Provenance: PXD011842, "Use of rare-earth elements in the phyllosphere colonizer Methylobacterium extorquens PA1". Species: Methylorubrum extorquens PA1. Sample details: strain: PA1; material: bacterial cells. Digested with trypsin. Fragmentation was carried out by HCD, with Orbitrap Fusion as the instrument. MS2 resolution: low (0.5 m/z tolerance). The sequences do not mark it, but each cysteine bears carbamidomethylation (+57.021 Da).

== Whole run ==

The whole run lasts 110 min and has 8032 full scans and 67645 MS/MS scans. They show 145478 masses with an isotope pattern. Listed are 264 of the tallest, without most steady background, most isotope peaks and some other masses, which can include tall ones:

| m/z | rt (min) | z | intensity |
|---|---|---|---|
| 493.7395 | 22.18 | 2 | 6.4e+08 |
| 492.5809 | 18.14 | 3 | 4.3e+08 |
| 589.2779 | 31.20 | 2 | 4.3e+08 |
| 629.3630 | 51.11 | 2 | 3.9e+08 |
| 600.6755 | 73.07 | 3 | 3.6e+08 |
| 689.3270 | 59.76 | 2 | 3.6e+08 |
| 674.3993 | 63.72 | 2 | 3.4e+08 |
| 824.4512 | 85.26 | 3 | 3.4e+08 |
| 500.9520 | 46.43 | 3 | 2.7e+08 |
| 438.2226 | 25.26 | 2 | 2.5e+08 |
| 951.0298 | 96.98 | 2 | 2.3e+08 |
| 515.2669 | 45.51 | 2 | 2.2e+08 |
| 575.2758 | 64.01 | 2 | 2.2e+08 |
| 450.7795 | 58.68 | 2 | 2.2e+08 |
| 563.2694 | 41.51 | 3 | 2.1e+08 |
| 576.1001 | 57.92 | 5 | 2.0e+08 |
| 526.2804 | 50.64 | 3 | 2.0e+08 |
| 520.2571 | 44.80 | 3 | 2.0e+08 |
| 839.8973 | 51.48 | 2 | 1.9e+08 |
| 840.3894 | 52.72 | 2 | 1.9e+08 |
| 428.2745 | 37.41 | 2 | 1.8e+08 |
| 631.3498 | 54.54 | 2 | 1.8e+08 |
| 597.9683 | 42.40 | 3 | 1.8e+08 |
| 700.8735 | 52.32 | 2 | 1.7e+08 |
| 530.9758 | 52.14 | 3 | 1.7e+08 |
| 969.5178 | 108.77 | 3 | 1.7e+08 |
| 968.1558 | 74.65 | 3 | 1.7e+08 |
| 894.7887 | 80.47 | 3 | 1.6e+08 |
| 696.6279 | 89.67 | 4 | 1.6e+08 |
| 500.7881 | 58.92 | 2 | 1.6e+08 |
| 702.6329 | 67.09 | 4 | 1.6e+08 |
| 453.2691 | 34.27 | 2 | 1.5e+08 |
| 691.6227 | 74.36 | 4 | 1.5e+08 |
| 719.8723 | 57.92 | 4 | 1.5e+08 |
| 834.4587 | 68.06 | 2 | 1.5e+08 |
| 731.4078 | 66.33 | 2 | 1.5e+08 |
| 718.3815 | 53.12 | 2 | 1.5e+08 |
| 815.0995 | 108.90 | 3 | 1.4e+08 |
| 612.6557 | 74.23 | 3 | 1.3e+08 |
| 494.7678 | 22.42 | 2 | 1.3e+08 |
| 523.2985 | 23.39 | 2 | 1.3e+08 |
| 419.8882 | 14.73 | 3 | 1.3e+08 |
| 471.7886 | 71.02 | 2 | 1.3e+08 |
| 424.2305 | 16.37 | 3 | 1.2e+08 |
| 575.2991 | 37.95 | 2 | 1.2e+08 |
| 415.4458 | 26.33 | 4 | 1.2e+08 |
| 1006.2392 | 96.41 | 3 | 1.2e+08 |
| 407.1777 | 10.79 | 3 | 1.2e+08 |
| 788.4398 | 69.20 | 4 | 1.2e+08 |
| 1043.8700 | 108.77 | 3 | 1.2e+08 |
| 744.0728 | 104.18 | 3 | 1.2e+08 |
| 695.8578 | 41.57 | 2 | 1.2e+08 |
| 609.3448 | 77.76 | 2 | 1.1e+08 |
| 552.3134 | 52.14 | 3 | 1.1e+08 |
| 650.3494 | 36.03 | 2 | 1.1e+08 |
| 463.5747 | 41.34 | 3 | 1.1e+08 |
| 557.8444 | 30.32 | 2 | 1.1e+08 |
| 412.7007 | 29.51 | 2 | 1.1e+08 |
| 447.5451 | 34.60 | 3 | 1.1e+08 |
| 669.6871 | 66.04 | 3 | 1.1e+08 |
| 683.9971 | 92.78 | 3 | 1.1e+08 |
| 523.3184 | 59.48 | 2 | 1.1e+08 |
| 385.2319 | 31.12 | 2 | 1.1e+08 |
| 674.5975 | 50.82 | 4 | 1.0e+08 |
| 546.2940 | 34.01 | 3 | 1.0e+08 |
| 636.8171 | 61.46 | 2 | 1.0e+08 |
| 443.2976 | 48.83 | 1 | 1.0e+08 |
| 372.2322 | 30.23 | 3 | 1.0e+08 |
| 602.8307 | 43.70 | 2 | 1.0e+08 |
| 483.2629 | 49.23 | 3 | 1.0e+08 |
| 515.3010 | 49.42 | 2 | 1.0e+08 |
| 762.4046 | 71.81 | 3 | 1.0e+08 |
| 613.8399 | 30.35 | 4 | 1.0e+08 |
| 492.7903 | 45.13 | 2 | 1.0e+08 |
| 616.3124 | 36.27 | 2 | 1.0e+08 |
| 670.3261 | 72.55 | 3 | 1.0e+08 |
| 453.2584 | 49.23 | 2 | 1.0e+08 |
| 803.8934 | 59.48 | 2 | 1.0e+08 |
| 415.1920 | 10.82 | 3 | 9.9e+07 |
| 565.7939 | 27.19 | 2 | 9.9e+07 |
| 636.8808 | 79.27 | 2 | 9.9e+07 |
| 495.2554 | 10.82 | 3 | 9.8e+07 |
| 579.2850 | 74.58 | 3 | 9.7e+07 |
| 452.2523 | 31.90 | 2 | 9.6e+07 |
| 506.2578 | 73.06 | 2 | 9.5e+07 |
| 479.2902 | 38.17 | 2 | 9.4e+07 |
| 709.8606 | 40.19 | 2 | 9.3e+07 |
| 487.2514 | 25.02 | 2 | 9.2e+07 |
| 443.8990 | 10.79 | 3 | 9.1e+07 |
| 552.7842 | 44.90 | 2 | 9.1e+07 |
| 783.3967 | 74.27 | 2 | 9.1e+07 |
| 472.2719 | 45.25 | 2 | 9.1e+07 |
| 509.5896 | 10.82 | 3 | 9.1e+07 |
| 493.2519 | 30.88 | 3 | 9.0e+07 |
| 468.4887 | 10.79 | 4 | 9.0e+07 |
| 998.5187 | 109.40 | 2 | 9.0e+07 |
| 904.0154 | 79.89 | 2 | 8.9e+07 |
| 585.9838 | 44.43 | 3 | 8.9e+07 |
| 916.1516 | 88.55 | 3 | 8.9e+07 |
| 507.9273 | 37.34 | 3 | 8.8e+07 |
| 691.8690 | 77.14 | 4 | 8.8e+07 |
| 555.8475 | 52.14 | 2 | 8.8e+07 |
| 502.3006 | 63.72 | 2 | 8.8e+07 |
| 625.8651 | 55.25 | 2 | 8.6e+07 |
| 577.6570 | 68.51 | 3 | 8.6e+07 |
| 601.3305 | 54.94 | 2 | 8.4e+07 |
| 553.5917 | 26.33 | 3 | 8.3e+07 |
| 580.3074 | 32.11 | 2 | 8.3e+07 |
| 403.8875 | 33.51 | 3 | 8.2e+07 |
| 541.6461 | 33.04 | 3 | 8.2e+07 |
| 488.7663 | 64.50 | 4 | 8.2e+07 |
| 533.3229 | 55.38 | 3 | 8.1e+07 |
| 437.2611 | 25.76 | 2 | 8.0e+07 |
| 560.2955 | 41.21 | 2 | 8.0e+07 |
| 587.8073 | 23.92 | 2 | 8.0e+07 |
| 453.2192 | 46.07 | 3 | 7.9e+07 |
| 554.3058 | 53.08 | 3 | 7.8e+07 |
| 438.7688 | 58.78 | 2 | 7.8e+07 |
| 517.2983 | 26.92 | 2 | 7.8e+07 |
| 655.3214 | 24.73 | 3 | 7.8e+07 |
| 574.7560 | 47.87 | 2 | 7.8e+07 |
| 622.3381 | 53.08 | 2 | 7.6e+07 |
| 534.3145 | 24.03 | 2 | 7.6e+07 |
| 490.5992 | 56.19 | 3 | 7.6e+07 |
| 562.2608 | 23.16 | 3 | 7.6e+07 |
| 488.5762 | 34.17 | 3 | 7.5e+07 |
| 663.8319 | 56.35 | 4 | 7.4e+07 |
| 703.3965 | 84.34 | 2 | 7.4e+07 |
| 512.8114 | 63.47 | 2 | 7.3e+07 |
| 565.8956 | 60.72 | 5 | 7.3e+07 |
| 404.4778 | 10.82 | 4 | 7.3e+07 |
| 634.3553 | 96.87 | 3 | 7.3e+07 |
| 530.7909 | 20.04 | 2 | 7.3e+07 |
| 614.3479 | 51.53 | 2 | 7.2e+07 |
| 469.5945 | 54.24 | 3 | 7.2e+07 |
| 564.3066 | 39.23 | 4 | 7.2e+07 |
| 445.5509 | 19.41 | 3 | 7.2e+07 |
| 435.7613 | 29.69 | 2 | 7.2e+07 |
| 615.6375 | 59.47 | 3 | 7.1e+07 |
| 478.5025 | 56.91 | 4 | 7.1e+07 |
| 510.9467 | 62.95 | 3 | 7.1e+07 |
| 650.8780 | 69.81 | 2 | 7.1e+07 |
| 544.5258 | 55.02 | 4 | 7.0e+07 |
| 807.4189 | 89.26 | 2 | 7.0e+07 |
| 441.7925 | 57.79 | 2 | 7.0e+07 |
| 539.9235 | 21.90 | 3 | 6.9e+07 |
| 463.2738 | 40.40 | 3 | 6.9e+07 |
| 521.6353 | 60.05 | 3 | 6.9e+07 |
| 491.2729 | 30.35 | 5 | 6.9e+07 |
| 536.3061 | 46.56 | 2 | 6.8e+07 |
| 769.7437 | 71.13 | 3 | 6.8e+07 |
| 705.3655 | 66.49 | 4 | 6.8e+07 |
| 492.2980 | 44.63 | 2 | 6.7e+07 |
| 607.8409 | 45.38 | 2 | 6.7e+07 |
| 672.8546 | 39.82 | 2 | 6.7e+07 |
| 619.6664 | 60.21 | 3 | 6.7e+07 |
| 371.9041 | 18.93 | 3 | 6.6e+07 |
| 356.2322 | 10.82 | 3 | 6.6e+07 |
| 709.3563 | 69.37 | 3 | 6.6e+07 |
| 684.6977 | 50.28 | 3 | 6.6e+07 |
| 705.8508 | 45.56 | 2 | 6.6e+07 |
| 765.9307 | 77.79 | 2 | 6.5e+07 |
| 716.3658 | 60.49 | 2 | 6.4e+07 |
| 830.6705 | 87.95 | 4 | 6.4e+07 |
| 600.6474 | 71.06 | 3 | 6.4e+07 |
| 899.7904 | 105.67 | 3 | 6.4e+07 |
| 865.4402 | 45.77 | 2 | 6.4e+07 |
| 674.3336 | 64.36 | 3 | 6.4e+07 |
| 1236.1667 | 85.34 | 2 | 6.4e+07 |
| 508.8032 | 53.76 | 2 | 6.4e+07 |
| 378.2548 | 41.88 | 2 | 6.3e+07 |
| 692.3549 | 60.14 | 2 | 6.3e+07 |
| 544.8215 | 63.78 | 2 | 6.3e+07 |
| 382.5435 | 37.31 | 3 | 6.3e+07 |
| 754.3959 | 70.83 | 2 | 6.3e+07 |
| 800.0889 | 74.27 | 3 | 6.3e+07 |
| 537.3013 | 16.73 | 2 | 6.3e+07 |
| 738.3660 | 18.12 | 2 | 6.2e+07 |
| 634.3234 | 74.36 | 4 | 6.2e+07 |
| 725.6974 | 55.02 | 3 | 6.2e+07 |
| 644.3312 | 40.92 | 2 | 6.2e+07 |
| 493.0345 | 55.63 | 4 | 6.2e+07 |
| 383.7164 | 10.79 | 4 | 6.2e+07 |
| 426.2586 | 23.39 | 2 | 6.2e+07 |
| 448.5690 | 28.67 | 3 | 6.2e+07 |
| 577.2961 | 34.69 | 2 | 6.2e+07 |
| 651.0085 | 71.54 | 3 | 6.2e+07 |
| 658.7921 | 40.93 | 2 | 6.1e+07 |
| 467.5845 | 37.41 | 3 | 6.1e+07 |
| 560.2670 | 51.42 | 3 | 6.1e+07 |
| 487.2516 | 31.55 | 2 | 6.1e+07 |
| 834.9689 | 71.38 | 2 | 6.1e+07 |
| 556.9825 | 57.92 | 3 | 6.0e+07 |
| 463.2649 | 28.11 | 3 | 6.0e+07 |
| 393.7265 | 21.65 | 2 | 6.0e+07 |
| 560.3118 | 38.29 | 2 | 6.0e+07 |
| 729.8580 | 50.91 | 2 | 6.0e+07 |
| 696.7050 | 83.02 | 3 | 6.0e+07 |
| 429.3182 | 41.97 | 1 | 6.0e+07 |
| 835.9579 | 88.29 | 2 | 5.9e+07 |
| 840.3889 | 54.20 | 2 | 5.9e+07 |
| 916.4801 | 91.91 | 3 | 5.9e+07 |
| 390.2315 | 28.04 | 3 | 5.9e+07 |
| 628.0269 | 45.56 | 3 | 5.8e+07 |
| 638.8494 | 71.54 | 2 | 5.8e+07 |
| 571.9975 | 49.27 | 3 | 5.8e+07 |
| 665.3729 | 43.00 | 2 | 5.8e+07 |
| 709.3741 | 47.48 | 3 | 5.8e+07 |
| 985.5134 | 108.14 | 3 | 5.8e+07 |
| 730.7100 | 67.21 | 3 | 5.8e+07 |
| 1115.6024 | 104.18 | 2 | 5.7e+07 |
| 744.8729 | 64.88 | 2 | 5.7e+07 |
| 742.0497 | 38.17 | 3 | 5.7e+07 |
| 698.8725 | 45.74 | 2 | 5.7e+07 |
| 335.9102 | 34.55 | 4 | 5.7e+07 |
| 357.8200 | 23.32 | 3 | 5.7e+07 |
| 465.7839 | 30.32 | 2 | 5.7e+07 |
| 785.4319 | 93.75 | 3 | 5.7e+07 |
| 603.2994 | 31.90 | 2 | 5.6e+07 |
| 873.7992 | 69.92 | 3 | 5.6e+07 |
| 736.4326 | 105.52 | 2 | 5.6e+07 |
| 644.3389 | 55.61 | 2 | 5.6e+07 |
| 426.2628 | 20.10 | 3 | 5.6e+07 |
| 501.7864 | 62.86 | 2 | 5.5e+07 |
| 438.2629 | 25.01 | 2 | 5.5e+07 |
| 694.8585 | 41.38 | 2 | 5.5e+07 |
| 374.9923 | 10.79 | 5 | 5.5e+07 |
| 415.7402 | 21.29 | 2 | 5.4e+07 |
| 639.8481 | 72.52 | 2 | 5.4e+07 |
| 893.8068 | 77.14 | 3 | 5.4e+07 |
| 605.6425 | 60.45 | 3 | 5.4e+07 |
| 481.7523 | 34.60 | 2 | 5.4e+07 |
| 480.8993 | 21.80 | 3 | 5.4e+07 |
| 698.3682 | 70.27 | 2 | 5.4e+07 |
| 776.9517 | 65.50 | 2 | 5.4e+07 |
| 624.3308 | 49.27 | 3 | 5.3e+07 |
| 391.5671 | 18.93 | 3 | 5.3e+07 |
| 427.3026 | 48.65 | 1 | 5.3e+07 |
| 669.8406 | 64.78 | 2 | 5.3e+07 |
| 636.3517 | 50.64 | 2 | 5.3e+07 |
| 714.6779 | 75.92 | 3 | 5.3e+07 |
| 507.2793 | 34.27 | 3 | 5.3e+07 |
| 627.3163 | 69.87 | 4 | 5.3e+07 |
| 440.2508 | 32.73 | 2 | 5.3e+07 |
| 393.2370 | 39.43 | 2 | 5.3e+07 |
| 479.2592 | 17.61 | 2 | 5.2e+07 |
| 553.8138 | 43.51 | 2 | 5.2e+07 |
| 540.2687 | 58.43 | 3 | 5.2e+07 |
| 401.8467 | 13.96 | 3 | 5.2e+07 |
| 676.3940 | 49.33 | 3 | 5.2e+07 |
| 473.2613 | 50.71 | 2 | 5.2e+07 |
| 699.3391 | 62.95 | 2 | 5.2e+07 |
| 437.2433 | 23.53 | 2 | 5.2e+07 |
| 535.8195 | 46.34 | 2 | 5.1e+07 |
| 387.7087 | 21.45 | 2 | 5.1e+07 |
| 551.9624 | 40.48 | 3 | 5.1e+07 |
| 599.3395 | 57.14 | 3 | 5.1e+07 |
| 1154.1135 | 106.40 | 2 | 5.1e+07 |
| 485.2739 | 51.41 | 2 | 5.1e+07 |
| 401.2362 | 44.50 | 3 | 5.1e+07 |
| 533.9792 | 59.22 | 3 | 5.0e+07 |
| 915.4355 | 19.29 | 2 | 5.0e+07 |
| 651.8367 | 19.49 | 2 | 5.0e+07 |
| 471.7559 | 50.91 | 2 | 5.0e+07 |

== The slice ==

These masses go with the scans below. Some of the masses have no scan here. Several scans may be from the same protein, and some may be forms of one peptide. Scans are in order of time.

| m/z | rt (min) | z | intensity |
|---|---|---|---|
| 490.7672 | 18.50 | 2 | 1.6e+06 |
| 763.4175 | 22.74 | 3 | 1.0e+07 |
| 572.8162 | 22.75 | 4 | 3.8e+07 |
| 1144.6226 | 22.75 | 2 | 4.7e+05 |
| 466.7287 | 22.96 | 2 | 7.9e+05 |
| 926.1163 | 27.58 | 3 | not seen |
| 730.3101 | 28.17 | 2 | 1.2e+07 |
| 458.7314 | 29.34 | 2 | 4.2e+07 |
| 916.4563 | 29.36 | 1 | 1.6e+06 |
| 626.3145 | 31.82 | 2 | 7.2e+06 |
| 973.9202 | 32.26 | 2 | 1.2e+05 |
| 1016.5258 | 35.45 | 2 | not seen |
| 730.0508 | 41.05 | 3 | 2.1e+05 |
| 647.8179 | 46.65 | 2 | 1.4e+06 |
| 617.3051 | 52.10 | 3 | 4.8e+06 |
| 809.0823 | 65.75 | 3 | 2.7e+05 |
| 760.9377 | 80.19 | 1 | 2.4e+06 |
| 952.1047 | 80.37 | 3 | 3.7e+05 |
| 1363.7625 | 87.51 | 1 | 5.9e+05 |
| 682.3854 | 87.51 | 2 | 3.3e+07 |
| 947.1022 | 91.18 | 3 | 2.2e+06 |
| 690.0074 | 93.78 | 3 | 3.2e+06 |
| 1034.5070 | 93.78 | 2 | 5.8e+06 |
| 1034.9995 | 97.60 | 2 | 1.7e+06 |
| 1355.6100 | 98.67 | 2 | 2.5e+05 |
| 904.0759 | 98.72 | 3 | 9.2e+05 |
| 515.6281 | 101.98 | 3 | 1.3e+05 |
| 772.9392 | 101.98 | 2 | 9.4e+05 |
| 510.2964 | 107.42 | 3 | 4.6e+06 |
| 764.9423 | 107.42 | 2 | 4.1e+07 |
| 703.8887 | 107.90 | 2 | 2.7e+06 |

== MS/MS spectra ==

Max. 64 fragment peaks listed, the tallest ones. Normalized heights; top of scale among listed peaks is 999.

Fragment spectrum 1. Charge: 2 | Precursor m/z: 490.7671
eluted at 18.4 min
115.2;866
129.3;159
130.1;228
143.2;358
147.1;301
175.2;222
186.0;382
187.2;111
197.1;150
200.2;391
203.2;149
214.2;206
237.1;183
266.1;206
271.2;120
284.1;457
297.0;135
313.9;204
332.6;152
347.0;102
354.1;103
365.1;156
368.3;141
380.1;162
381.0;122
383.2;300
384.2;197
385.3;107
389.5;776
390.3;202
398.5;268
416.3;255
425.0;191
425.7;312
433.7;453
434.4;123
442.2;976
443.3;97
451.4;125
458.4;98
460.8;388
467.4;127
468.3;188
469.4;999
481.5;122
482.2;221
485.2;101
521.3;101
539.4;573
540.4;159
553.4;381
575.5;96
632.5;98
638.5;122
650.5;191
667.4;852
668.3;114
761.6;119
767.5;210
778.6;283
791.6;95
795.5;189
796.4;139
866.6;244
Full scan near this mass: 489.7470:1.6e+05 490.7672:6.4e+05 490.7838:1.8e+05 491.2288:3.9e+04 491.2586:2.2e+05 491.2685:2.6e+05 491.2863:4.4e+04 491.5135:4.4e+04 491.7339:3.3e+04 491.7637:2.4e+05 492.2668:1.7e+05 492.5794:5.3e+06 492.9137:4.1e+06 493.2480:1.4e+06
Ranking:
1) [+43.0058]-AAQNGIVHK - good
Annotation:
115.2: b1
130.1: y1-NH3
147.1: y1
186.0: b2
266.1: y2-H2O
284.1: y2
383.2: y3
398.5: y7 2+
433.7: y8 2+
485.2: b5
553.4: y5
667.4: y6
668.3: y6 iso1
795.5: y7
866.6: y8

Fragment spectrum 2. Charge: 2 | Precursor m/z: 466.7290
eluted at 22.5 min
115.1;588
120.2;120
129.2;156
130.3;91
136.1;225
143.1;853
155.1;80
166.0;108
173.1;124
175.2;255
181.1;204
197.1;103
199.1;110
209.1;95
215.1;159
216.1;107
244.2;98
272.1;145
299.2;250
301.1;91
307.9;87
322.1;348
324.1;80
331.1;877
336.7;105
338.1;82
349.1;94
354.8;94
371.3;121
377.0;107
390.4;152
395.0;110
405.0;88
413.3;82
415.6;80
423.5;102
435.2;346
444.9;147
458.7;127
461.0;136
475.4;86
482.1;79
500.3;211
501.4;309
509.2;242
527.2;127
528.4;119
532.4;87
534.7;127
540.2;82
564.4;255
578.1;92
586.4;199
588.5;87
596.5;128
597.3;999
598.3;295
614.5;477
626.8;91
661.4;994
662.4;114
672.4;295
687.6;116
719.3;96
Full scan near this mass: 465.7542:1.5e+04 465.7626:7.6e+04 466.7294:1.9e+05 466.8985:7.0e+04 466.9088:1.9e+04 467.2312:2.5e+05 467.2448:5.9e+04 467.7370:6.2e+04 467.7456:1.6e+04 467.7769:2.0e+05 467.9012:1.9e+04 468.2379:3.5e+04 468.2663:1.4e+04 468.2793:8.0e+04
Ranking:
1) AAEPEIM[+15.9949]R - firm
Annotation:
115.1: a2
143.1: b2
175.2: y1
244.2: a3
272.1: b3
322.1: y2
331.1: y5 2+
435.2: y3
564.4: y4
661.4: y5
662.4: y5 iso1

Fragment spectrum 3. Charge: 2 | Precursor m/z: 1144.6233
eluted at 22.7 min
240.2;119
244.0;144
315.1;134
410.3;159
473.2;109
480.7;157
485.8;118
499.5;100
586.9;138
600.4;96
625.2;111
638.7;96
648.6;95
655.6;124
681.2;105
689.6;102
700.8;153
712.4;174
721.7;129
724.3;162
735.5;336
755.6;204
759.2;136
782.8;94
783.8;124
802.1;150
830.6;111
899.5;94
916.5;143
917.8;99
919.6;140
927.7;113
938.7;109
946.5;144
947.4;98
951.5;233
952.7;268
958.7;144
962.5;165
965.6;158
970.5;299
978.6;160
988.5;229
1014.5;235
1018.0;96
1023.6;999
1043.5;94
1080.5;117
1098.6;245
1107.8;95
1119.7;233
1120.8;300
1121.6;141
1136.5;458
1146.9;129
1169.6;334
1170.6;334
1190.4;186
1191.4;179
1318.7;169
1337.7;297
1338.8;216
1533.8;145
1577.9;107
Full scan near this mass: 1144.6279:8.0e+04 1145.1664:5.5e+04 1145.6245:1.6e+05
Ranking:
1) KKLEQQGSAGAAPAPAAPAASAAPK - firm
Annotation:
240.2: b2-NH3
244.0: y2
315.1: y3
473.2: y5
499.5: b4
712.4: y8
755.6: b6
899.5: b8
951.5: y11
970.5: b9
1080.5: b11-H2O or y24 2+
1098.6: b11
1119.7: y13
1136.5: precursor-NH3 2+
1169.6: b12
1190.4: y14
1318.7: y16
1337.7: b14
1338.8: b14 iso1
1533.8: y19

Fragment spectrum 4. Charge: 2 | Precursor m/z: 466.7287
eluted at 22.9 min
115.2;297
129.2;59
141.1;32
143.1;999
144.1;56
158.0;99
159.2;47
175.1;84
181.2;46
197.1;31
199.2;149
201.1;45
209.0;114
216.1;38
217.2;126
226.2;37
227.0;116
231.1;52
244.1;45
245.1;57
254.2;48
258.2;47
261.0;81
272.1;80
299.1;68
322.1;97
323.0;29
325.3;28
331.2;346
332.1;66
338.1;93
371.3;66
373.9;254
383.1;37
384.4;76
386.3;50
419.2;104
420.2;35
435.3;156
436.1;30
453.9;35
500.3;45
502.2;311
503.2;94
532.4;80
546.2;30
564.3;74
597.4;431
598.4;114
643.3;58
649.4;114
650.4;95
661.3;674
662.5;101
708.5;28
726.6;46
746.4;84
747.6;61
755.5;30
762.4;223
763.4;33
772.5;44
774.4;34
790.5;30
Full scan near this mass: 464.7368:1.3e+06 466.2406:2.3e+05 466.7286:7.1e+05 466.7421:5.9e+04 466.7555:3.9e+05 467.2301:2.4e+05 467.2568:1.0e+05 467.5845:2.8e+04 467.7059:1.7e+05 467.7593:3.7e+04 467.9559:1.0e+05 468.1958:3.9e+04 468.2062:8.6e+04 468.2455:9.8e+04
The same precursor as scan 2 and at about the same time. Recurring here: that scan's b2, b3, y1, y2, y3, y4, y5 and y5 2+.
Ranking:
1) AAEPEIM[+15.9949]R - firm
Annotation:
115.2: a2
143.1: b2
175.1: y1
244.1: a3
254.2: b3-H2O
272.1: b3
322.1: y2
331.2: y5 2+
435.3: y3
436.1: y3 iso1
546.2: y4-H2O
564.3: y4
643.3: y5-H2O
661.3: y5
662.5: y5 iso1
772.5: y6-H2O
790.5: y6

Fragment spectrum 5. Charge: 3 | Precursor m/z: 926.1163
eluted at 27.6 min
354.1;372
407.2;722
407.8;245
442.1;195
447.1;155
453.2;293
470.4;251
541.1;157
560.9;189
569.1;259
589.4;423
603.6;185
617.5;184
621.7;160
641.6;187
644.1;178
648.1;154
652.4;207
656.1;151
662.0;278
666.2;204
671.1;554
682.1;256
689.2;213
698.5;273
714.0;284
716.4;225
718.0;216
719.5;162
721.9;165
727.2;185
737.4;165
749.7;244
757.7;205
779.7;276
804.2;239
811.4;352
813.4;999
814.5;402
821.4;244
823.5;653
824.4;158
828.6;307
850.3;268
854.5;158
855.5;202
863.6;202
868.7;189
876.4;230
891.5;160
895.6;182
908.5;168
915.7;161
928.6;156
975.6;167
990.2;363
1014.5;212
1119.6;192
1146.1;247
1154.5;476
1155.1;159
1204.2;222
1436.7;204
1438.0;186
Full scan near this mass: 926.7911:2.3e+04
Ranking:
1) GNAGAVAQERGPQAEPATGSNPPSAQTGR - good
Annotation:
354.1: b5-NH3
407.2: y8 2+
453.2: b6-NH3
470.4: b6
541.1: b7
671.1: y14 2+
716.4: y7
813.4: y8
814.5: y8 iso1
990.2: y20 2+
1014.5: y10
1154.5: y23 2+
1436.7: b15

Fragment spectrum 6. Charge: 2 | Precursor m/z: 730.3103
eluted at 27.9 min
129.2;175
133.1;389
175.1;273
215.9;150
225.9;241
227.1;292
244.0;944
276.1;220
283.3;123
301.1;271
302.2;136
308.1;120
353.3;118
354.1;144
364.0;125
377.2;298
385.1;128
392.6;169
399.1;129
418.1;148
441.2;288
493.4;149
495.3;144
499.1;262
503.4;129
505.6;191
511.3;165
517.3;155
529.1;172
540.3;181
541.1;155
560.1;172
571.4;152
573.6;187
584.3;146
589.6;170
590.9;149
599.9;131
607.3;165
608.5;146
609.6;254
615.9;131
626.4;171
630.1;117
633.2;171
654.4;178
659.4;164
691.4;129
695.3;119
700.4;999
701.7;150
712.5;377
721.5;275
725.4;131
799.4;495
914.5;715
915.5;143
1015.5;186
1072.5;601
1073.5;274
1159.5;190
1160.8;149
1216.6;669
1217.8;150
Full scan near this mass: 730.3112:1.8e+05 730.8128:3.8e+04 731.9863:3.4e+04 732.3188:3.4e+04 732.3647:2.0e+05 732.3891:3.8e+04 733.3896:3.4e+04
Ranking:
1) DQGSGTDVCYTTR - firm
Annotation:
175.1: y1
215.9: a2
227.1: b2-NH3
244.0: b2
276.1: y2
301.1: b3
377.2: y3
540.3: y4
700.4: y5
721.5: precursor-H2O 2+
799.4: y6
914.5: y7
915.5: y7 iso1
1015.5: y8
1072.5: y9
1073.5: y9 iso1
1159.5: y10
1216.6: y11

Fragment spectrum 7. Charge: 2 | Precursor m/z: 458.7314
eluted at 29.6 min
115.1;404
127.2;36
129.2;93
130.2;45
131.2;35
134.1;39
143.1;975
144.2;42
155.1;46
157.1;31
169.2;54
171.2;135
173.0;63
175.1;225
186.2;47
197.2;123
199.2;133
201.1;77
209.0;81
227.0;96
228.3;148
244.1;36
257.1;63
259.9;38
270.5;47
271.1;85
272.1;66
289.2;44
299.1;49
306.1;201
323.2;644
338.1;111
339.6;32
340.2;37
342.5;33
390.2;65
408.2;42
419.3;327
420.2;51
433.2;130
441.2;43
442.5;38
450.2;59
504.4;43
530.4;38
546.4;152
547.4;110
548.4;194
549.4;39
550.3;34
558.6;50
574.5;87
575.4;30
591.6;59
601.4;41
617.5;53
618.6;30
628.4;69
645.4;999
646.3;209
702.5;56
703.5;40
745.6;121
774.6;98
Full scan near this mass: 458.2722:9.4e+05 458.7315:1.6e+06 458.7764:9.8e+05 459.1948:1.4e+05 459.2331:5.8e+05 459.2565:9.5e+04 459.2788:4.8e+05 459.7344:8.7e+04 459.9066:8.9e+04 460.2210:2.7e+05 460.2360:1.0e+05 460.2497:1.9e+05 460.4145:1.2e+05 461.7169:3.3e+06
Relative to scan 4, the neutral mass is about 15.99 Da lighter. Shared peaks include that scan's b2 and y1. Moved by the same mass, divided by the ion's charge: that scan's y2 to 306.1, y3 to 419.3, y4 to 548.4, y5 to 645.4, y5 2+ to 323.2.
Ranking:
1) AAEPEIMR - firm
Annotation:
115.1: a2
143.1: b2
157.1: y1-H2O
175.1: y1
244.1: a3
289.2: y2-NH3
306.1: y2
323.2: y5 2+
419.3: y3
420.2: y3 iso1
530.4: y4-H2O
548.4: y4
549.4: y4 iso1
628.4: y5-NH3
645.4: y5
646.3: y5 iso1

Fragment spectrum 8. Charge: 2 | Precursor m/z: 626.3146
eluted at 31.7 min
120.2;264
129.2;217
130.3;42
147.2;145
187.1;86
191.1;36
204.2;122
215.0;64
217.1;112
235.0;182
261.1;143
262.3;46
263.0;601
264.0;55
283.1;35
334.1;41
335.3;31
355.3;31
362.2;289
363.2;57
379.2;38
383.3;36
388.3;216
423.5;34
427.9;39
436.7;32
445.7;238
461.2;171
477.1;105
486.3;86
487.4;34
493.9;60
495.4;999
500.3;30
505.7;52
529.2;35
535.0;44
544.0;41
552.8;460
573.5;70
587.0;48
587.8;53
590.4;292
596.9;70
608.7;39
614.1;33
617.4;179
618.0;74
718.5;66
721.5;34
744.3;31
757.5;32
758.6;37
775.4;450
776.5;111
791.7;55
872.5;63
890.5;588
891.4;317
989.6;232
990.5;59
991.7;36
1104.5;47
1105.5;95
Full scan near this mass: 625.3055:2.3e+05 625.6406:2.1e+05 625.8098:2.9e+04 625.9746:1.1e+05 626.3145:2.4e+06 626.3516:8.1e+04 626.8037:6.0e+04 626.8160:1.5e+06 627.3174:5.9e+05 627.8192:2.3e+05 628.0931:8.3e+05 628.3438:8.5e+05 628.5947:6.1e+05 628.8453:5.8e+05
Ranking:
1) FDVDGKEVTGGK - firm
Annotation:
129.2: y1-H2O
147.2: y1
187.1: y2-NH3
204.2: y2
235.0: a2
261.1: y3
263.0: b2
334.1: a3
362.2: b3 or y4
388.3: y8 2+
445.7: y9 2+ or b8 2+
461.2: y5
477.1: b4
486.3: y10-H2O 2+
495.4: y10 2+
552.8: y11 2+
590.4: y6
617.4: precursor-H2O 2+
718.5: y7
757.5: y8-H2O
775.4: y8
776.5: y8 iso1
890.5: y9
891.4: y9 iso1
989.6: y10
990.5: y10 iso1
1104.5: y11
1105.5: b11

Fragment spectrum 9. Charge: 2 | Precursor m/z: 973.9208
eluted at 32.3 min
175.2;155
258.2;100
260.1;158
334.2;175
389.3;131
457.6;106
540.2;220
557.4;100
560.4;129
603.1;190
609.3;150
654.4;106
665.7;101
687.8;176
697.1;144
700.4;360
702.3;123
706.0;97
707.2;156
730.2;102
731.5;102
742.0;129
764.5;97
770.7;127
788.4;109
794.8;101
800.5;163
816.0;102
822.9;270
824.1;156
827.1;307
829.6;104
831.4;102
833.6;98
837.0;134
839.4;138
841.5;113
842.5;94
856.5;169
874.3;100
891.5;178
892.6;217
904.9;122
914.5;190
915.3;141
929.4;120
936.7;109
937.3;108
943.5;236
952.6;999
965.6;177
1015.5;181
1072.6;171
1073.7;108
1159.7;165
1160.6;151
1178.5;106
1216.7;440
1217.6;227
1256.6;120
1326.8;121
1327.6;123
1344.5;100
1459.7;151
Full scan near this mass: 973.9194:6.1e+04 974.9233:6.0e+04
Ranking:
1) VCGK[+43.0058]DQGSGTDVCYTTR - tentative
2) [+43.0058]-VCGKDQGSGTDVCYTTR - tentative
Annotation (first sequence):
175.2: y1
258.2: y2-H2O
260.1: b2
540.2: y4
603.1: b5
700.4: y5
731.5: b6
788.4: b7
816.0: y14 2+
914.5: y7
915.3: y7 iso1
1015.5: y8 or b10-H2O
1072.6: y9
1073.7: y9 iso1
1159.7: y10
1160.6: y10 iso1
1216.7: y11
1217.6: y11 iso1
1327.6: y12-NH3
1344.5: y12
1459.7: y13

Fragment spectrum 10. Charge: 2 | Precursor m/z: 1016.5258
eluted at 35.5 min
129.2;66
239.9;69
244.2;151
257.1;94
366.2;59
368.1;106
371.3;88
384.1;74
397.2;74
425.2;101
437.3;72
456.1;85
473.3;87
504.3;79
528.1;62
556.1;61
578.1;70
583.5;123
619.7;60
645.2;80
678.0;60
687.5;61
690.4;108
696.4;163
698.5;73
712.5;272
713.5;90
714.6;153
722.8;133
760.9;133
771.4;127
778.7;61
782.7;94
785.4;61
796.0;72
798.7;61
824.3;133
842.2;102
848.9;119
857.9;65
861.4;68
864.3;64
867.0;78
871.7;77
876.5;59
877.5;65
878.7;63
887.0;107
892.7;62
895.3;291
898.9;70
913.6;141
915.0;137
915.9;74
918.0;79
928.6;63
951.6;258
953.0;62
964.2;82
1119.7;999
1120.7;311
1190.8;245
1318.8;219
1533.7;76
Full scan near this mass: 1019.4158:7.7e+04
Against scan 3, this peptide measures about 256.19 Da lighter. Shared peaks include that scan's y2, y5, y8, y11, y13, y14, y16 and y19. Shifted by that mass: scan 3's b9 to 714.6 (b7 here), b12 to 913.6 (b10 here).
Ranking:
1) LEQQGSAGAAPAPAAPAASAAPK - firm
Annotation:
129.2: y1-H2O
244.2: y2
371.3: b3
473.3: y5
696.4: b7-H2O
712.5: y8
713.5: y8 iso1
714.6: b7
771.4: b8
824.3: b9-H2O
913.6: b10
951.6: y11
1119.7: y13
1120.7: y13 iso1
1190.8: y14
1318.8: y16
1533.7: y19

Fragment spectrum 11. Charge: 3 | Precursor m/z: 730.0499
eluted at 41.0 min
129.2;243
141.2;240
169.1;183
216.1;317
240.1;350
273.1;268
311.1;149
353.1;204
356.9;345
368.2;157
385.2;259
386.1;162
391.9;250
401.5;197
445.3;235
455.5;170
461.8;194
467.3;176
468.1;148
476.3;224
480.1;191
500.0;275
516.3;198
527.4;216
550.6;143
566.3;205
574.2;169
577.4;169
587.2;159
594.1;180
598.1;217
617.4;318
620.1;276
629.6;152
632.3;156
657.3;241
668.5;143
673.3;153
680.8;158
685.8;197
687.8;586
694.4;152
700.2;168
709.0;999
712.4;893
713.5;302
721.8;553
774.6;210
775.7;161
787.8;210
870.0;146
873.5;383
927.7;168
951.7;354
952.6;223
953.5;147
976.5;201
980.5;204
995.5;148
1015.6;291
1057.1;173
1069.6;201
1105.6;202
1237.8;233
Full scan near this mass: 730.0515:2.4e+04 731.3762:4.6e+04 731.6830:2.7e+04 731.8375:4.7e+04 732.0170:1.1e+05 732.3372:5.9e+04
Ranking: unknown

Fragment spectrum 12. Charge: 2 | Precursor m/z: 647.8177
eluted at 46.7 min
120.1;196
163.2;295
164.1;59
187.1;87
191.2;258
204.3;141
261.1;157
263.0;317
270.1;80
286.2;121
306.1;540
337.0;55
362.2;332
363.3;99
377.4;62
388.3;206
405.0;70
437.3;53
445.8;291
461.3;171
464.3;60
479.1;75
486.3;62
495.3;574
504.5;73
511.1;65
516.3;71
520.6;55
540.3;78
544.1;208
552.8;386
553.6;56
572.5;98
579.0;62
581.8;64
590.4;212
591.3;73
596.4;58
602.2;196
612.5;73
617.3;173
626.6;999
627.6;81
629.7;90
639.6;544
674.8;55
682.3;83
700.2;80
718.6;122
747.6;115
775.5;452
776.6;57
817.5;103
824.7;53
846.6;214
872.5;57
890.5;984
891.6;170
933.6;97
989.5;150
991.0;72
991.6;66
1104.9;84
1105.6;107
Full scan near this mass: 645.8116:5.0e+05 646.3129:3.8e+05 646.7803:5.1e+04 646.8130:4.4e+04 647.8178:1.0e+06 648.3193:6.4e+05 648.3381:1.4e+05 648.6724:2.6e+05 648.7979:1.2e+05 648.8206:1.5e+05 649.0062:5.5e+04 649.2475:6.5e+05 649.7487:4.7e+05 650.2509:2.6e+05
Compared with scan 8, the neutral mass is about 43.01 Da heavier. Recurring here: scan 8's y6, y7, y8, y9, y10, y10 2+, y11 and y11 2+. Shifted by that mass: that scan's b2 to 306.1.
Ranking:
1) [+43.0058]-FDVDGKEVTGGK - good
Annotation:
120.1: Imm-F
163.2: a1
187.1: y2-NH3
191.2: b1
204.3: y2
261.1: y3
306.1: b2
362.2: y4
363.3: y4 iso1
377.4: a3
388.3: y8 2+ or b3-NH3
405.0: b3
445.8: y9 2+
461.3: y5
495.3: y10 2+
544.1: y11-H2O 2+
552.8: y11 2+
590.4: y6
591.3: y6 iso1
718.6: y7
775.5: y8
776.6: y8 iso1
817.5: b7-NH3
872.5: y9-H2O
890.5: y9
891.6: y9 iso1
933.6: b8
989.5: y10
1104.9: y11

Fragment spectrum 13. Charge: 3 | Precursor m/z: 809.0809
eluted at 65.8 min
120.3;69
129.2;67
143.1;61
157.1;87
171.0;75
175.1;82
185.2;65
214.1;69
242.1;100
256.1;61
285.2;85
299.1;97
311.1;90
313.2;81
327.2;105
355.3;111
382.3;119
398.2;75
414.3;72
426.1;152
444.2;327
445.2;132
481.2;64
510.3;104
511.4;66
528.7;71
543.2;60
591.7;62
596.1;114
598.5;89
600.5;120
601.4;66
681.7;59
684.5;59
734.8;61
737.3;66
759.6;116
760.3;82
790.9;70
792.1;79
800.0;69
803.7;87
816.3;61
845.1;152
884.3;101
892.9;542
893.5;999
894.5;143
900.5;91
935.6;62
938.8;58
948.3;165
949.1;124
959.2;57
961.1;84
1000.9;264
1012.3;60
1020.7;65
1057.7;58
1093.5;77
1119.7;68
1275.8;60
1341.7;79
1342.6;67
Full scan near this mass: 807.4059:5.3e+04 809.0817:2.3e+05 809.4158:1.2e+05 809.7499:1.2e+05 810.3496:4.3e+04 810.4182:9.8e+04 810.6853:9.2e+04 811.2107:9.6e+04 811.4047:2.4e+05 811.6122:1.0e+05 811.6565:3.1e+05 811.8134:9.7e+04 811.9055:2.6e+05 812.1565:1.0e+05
Ranking:
1) VAAALSQPGISGVTCLYHGVPGDR - firm
Annotation:
143.1: a2
157.1: y1-H2O or b4 2+
171.0: b2
175.1: y1
214.1: a3
242.1: b3
285.2: a4
313.2: b4
426.1: b5 or y4-H2O
444.2: y4
445.2: y4 iso1
543.2: y5
600.5: y6
737.3: y7
759.6: y14 2+
845.1: b17 2+
892.9: y17 2+
900.5: y8
1000.9: y19 2+

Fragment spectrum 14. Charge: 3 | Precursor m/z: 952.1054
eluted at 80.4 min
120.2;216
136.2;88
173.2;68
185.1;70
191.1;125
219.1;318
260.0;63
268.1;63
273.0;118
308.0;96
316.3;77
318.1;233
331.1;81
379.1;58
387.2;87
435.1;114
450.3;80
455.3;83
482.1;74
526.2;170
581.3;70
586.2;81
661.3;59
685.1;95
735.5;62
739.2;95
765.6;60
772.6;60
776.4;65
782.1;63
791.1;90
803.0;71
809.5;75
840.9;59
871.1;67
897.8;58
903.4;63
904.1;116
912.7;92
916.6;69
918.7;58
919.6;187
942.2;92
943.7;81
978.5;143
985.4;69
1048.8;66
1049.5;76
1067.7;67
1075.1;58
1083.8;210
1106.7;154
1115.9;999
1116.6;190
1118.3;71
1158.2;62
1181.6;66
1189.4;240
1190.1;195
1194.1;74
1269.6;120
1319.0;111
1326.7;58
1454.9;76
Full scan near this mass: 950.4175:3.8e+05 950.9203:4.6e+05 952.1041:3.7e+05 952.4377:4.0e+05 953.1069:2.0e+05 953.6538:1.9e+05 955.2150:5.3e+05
Ranking:
1) FAVCFPNGCFAEAGGVSNELM[+15.9949]TGFKK - good
Annotation:
120.2: Imm-F
191.1: a2
219.1: b2
318.1: b3
450.3: a4
903.4: y25 3+
943.7: b18 2+
1083.8: y9
1106.7: y21-H2O 2+
1115.9: y21 2+
1189.4: y22 2+
1269.6: y11
1319.0: y24 2+
1326.7: y12
1454.9: y14

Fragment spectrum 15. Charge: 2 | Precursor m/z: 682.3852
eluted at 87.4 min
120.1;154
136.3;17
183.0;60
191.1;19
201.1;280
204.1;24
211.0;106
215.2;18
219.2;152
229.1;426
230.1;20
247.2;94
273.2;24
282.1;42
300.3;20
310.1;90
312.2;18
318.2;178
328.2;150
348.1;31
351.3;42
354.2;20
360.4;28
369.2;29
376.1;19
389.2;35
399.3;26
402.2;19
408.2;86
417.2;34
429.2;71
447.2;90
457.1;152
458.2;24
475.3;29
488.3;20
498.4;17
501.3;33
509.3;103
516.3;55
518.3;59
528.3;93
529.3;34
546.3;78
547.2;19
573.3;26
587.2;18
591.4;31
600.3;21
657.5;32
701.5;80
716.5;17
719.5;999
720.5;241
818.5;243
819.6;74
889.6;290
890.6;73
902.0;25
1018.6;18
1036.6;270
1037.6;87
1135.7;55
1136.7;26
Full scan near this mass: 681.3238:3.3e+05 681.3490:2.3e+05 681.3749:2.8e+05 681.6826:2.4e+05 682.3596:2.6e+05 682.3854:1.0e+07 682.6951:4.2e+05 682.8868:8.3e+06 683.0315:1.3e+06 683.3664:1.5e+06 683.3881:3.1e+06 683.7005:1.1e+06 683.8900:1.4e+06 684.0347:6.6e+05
Ranking:
1) EVVFAVPLTGFGK - firm
Annotation:
120.1: Imm-F
201.1: a2
204.1: y2
211.0: b2-H2O
229.1: b2
300.3: a3
310.1: b3-H2O
328.2: b3
351.3: y3
360.4: y7 2+
408.2: y4
447.2: a4
457.1: b4-H2O
458.2: b4-H2O iso1
475.3: b4
509.3: y5
518.3: a5
528.3: b5-H2O
546.3: b5
547.2: b5 iso1
701.5: y7-H2O
719.5: y7
720.5: y7 iso1
818.5: y8
819.6: y8 iso1
889.6: y9
890.6: y9 iso1
1018.6: y10-H2O
1036.6: y10
1037.6: y10 iso1
1135.7: y11
1136.7: y11 iso1

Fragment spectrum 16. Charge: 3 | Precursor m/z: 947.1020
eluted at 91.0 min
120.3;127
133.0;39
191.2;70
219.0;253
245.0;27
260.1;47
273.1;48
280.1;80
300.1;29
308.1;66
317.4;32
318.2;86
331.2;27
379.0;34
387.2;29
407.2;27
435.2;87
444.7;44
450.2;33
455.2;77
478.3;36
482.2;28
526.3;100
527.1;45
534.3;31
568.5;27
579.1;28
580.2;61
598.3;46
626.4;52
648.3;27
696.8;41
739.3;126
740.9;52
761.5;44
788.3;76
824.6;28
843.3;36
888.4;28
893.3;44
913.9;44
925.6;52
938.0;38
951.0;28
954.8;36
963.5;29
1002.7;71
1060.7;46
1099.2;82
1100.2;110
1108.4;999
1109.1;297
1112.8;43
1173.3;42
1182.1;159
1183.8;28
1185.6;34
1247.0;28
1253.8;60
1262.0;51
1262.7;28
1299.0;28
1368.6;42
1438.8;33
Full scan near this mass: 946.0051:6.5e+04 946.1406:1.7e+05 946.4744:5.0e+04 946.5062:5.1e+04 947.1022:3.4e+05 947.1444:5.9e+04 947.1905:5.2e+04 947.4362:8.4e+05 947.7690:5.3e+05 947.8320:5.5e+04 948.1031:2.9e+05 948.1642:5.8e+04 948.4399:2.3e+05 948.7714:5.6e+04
Against scan 14, this peptide measures about 15.01 Da lighter. Shared peaks include that scan's b2 and b3. Shifted by that mass, divided by the ion's charge: that scan's y21 2+ to 1108.4.
Ranking:
1) FAVCFPN[+0.9840]GCFAEAGGVSNELMTGFKK - fair
2) FAVCFPNGCFAEAGGVSN[+0.9840]ELMTGFKK - speculative
Annotation (first sequence):
120.3: Imm-F
191.2: a2
219.0: b2
300.1: b3-H2O
318.2: b3
478.3: b4
534.3: y9 2+
580.2: y5
739.3: y21 3+
824.6: y7
843.3: b16 2+
1099.2: y21-H2O 2+
1108.4: y21 2+
1253.8: y11
1438.8: y14

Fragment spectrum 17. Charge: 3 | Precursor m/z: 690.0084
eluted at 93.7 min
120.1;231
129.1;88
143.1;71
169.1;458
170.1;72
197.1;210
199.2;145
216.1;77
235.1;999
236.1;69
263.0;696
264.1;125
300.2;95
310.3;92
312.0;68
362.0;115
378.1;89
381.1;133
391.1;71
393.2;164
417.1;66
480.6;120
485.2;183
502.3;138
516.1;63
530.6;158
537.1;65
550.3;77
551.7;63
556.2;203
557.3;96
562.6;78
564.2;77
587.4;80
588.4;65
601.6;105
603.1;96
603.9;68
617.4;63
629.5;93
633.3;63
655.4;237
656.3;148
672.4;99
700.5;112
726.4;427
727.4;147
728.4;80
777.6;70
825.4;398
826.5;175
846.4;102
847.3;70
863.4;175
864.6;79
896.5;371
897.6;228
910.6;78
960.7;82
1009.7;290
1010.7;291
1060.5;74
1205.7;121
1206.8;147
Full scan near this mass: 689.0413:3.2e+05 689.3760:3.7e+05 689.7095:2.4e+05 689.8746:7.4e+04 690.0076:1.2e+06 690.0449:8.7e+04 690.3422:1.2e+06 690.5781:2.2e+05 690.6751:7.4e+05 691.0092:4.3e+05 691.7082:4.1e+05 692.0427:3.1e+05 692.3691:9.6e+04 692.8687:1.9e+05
Ranking:
1) DFVSDNGQPVLAVAVYDMK - firm
Annotation:
120.1: Imm-F
129.1: y1-H2O
197.1: y3 2+
235.1: a2
263.0: b2
393.2: y3
480.6: b9 2+
530.6: b10 2+
556.2: y4
557.3: y4 iso1
564.2: b5
655.4: y5
726.4: y6
727.4: y6 iso1
825.4: y7
826.5: y7 iso1
846.4: b8-NH3
847.3: b8-NH3 iso1
863.4: b8
864.6: b8 iso1
896.5: y8
897.6: y8 iso1
1009.7: y9
1205.7: y11

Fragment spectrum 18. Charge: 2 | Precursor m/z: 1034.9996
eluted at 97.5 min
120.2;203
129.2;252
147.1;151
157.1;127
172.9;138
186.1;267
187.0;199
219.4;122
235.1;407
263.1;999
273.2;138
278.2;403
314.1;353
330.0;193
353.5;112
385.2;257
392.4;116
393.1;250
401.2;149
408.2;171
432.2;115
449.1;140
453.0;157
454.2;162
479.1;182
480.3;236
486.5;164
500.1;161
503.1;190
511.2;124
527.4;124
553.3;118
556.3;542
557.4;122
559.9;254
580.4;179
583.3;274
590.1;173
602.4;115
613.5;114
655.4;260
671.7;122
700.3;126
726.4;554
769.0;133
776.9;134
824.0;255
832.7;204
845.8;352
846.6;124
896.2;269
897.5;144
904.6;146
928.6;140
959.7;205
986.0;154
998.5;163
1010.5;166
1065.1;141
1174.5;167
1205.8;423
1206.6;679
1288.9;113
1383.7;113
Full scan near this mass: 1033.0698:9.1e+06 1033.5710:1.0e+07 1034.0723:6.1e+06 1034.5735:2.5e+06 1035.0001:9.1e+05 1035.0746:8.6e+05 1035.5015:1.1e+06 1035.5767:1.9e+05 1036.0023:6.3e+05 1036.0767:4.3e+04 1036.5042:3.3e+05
Ranking: no reliable match

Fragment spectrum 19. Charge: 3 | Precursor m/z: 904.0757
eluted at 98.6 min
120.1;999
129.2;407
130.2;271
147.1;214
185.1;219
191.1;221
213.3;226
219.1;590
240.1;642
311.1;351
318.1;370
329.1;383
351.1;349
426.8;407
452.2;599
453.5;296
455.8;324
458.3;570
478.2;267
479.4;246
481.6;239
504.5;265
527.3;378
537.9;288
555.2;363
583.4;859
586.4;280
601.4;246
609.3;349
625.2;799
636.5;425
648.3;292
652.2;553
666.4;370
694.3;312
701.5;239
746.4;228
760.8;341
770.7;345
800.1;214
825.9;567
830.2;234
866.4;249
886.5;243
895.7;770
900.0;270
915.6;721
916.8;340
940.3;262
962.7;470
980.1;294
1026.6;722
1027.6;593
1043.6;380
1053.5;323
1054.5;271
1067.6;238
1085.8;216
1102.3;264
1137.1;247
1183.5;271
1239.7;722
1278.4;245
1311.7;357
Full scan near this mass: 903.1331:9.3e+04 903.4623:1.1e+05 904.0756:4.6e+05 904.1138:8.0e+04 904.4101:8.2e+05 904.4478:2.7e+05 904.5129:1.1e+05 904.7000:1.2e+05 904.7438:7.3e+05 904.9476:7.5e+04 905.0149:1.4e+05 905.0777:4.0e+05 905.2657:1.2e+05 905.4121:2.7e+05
Compared with scan 14, this peptide measures about 144.09 Da lighter. Recurring here: that scan's b2 and b3. Shifted by that mass, divided by the ion's charge: that scan's y21 2+ to 1043.6 (y20 2+ here).
Ranking:
1) FAVCFPNGCFAEAGGVSNELMTGFK - firm
Annotation:
120.1: Imm-F
129.2: y1-H2O
147.1: y1
191.1: a2
219.1: b2
318.1: b3
351.1: y3
452.2: y4
478.2: b4
583.4: y5
625.2: b5
886.5: b17 2+
1026.6: y9
1027.6: y9 iso1
1043.6: y20 2+
1053.5: b9
1054.5: b9 iso1
1183.5: b10-NH3
1239.7: y12

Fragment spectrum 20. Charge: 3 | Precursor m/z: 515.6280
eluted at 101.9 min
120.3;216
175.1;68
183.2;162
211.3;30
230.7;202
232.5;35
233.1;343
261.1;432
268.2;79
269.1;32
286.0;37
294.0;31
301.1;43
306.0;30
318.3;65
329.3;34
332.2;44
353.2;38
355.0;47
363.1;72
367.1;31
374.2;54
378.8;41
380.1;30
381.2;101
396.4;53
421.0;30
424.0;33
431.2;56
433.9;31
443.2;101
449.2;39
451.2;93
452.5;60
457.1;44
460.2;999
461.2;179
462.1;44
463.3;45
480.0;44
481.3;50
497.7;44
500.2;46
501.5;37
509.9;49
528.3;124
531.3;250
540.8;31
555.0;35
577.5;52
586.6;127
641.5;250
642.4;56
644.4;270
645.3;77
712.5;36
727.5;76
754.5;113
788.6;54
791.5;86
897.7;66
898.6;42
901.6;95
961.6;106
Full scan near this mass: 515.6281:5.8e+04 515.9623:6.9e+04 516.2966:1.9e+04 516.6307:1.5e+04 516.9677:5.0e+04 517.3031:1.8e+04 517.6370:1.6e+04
Ranking:
1) FLLPLGLM[+15.9949]LAPGMR - firm
Annotation:
175.1: y1
230.7: y4 2+
233.1: a2
261.1: b2
363.1: y3
374.2: b3
396.4: y7 2+
443.2: y4-NH3 or a4
451.2: b8 2+
460.2: y4
461.2: y4 iso1
481.3: y9 2+
531.3: y5
586.6: y11 2+
641.5: b6
642.4: b6 iso1
644.4: y6
645.3: y6 iso1
754.5: b7
791.5: y7
901.6: b8
961.6: y9

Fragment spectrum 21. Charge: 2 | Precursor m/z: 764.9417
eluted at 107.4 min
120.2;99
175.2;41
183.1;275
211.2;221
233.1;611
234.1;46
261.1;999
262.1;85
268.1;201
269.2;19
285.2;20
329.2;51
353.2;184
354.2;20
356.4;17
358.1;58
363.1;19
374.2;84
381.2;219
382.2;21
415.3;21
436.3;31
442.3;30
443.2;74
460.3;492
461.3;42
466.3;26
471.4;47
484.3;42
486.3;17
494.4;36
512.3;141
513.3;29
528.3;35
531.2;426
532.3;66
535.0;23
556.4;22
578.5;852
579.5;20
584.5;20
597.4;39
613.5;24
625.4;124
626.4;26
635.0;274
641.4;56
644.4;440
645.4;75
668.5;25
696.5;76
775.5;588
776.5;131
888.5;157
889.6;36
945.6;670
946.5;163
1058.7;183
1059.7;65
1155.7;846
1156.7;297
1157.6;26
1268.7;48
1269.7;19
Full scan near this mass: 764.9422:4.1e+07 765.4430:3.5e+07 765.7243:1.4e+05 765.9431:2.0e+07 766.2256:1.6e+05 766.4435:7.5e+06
Relative to scan 20, this peptide measures about 15.99 Da lighter. The peaks in common include that scan's b2, b3, b6, y1, y4, y5 and y6. Moved by the same mass, divided by the ion's charge: that scan's y7 to 775.5, y9 to 945.6, y11 2+ to 578.5.
Ranking:
1) FLLPLGLMLAPGMR - firm
Annotation:
175.2: y1
233.1: a2
261.1: b2
356.4: b3-H2O
374.2: b3
442.3: y4-H2O
460.3: y4
461.3: y4 iso1
471.4: b4
531.2: y5
532.3: y5 iso1
556.4: a5
578.5: y11 2+
584.5: b5
613.5: a6
635.0: y12 2+
641.4: b6
644.4: y6
645.4: y6 iso1
775.5: y7
776.5: y7 iso1
888.5: y8
889.6: y8 iso1
945.6: y9
946.5: y9 iso1
1058.7: y10
1059.7: y10 iso1
1155.7: y11
1156.7: y11 iso1
1268.7: y12
1269.7: y12 iso1

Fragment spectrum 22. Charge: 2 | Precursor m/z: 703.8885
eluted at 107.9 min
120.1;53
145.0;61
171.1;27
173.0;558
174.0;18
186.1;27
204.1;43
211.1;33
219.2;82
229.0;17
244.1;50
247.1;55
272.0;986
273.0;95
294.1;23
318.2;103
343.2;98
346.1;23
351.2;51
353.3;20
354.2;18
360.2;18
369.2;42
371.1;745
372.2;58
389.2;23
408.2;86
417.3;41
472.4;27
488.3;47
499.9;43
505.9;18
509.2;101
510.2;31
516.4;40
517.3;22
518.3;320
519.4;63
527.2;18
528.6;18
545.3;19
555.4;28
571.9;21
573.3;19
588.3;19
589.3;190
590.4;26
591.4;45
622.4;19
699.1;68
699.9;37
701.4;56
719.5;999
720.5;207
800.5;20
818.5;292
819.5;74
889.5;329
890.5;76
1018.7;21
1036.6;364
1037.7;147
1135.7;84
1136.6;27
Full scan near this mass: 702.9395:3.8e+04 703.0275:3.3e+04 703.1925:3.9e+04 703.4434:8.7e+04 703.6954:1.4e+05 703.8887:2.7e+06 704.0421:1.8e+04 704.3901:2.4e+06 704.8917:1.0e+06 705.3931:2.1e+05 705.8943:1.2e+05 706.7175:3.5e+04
Compared with scan 15, the neutral mass is about 43.01 Da heavier. Shared peaks include scan 15's y3, y4, y5, y7, y8, y9, y10 and y11. Moved by the same mass: that scan's b2 to 272.0, b3 to 371.1, b4 to 518.3, b5 to 589.3.
Ranking:
1) [+43.0058]-EVVFAVPLTGFGK - good
Annotation:
120.1: Imm-F
145.0: a1
173.0: b1
186.1: y2-H2O
204.1: y2
244.1: a2
272.0: b2
343.2: a3
351.2: y3
371.1: b3
372.2: b3 iso1
408.2: y4
509.2: y5
510.2: y5 iso1
518.3: b4
519.4: b4 iso1
589.3: b5
590.4: b5 iso1
701.4: y7-H2O
719.5: y7
720.5: y7 iso1
800.5: y8-H2O
818.5: y8
819.5: y8 iso1
889.5: y9
890.5: y9 iso1
1018.7: y10-H2O
1036.6: y10
1037.7: y10 iso1
1135.7: y11
1136.6: y11 iso1

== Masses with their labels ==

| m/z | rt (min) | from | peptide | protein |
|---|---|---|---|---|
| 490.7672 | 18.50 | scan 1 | [+43.0058]-AAQNGIVHK | rpsT |
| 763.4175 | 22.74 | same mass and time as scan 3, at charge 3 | KKLEQQGSAGAAPAPAAPAASAAPK | Invasion-associated locus B family protein (A0A1S1P127) |
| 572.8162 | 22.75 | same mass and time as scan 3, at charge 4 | KKLEQQGSAGAAPAPAAPAASAAPK | Invasion-associated locus B family protein (A0A1S1P127) |
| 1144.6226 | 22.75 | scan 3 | KKLEQQGSAGAAPAPAAPAASAAPK | Invasion-associated locus B family protein (A0A1S1P127) |
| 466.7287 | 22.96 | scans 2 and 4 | AAEPEIM[+15.9949]R | rpsT |
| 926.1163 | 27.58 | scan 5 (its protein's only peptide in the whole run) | GNAGAVAQERGPQAEPATGSNPPSAQTGR | Uncharacterized protein (A0A2N9AWB2) (rests on one peptide) |
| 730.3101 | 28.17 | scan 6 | DQGSGTDVCYTTR | Invasion-associated locus B family protein (A0A1S1P127) |
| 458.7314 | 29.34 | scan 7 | AAEPEIMR | rpsT |
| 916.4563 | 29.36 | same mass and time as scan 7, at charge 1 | AAEPEIMR | rpsT |
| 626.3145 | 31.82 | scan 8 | FDVDGKEVTGGK | Invasion-associated locus B family protein (A0A1S1P127) |
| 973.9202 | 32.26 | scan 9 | VCGK[+43.0058]DQGSGTDVCYTTR (site uncertain) | Invasion-associated locus B family protein (A0A1S1P127) |
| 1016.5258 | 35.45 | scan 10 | LEQQGSAGAAPAPAAPAASAAPK | Invasion-associated locus B family protein (A0A1S1P127) |
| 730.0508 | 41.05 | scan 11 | unlabelled | - |
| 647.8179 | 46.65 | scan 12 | [+43.0058]-FDVDGKEVTGGK | Invasion-associated locus B family protein (A0A1S1P127) |
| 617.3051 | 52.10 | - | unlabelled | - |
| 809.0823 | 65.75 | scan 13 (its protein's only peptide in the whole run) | VAAALSQPGISGVTCLYHGVPGDR | hpnI (rests on one peptide) |
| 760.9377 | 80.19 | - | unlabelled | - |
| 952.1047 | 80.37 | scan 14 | FAVCFPNGCFAEAGGVSNELM[+15.9949]TGFKK | Invasion-associated locus B family protein (A0A1S1P127) |
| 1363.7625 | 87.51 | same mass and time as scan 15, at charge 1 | EVVFAVPLTGFGK | Invasion-associated locus B family protein (A0A1S1P127) |
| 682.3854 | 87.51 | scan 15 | EVVFAVPLTGFGK | Invasion-associated locus B family protein (A0A1S1P127) |
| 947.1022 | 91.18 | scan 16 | FAVCFPN[+0.9840]GCFAEAGGVSNELMTGFKK (uncertain) | Invasion-associated locus B family protein (A0A1S1P127), if the peptide is right |
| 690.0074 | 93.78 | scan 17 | DFVSDNGQPVLAVAVYDMK | Invasion-associated locus B family protein (A0A1S1P127) |
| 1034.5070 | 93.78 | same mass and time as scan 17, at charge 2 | DFVSDNGQPVLAVAVYDMK | Invasion-associated locus B family protein (A0A1S1P127) |
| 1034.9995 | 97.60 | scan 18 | unlabelled | - |
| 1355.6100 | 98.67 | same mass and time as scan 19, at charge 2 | FAVCFPNGCFAEAGGVSNELMTGFK | Invasion-associated locus B family protein (A0A1S1P127) |
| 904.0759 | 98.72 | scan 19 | FAVCFPNGCFAEAGGVSNELMTGFK | Invasion-associated locus B family protein (A0A1S1P127) |
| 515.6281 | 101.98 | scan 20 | FLLPLGLM[+15.9949]LAPGMR | Invasion-associated locus B family protein (A0A1S1P127) |
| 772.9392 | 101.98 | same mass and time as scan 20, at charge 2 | FLLPLGLM[+15.9949]LAPGMR | Invasion-associated locus B family protein (A0A1S1P127) |
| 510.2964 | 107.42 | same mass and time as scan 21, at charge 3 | FLLPLGLMLAPGMR | Invasion-associated locus B family protein (A0A1S1P127) |
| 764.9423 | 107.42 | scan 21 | FLLPLGLMLAPGMR | Invasion-associated locus B family protein (A0A1S1P127) |
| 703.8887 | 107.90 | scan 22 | [+43.0058]-EVVFAVPLTGFGK | Invasion-associated locus B family protein (A0A1S1P127) |

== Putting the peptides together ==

- Scans 1, 2, 4 and 7: 2 peptides of Small ribosomal subunit protein bS20 (rpsT, A9W9L9, Methylorubrum extorquens). These scans cover residues 53-69 of its 88 residues.
- Scans 3, 6, 8, 9, 10, 12, 14, 15, 17, 19, 20, 21 and 22: 10 peptides of Invasion-associated locus B family protein (BK022_24090, A0A1S1P127, Methylorubrum extorquens). These scans cover residues 85-120, 133-184, 199-211 and 243-267 of its 267 residues. Scan 16 may belong here too.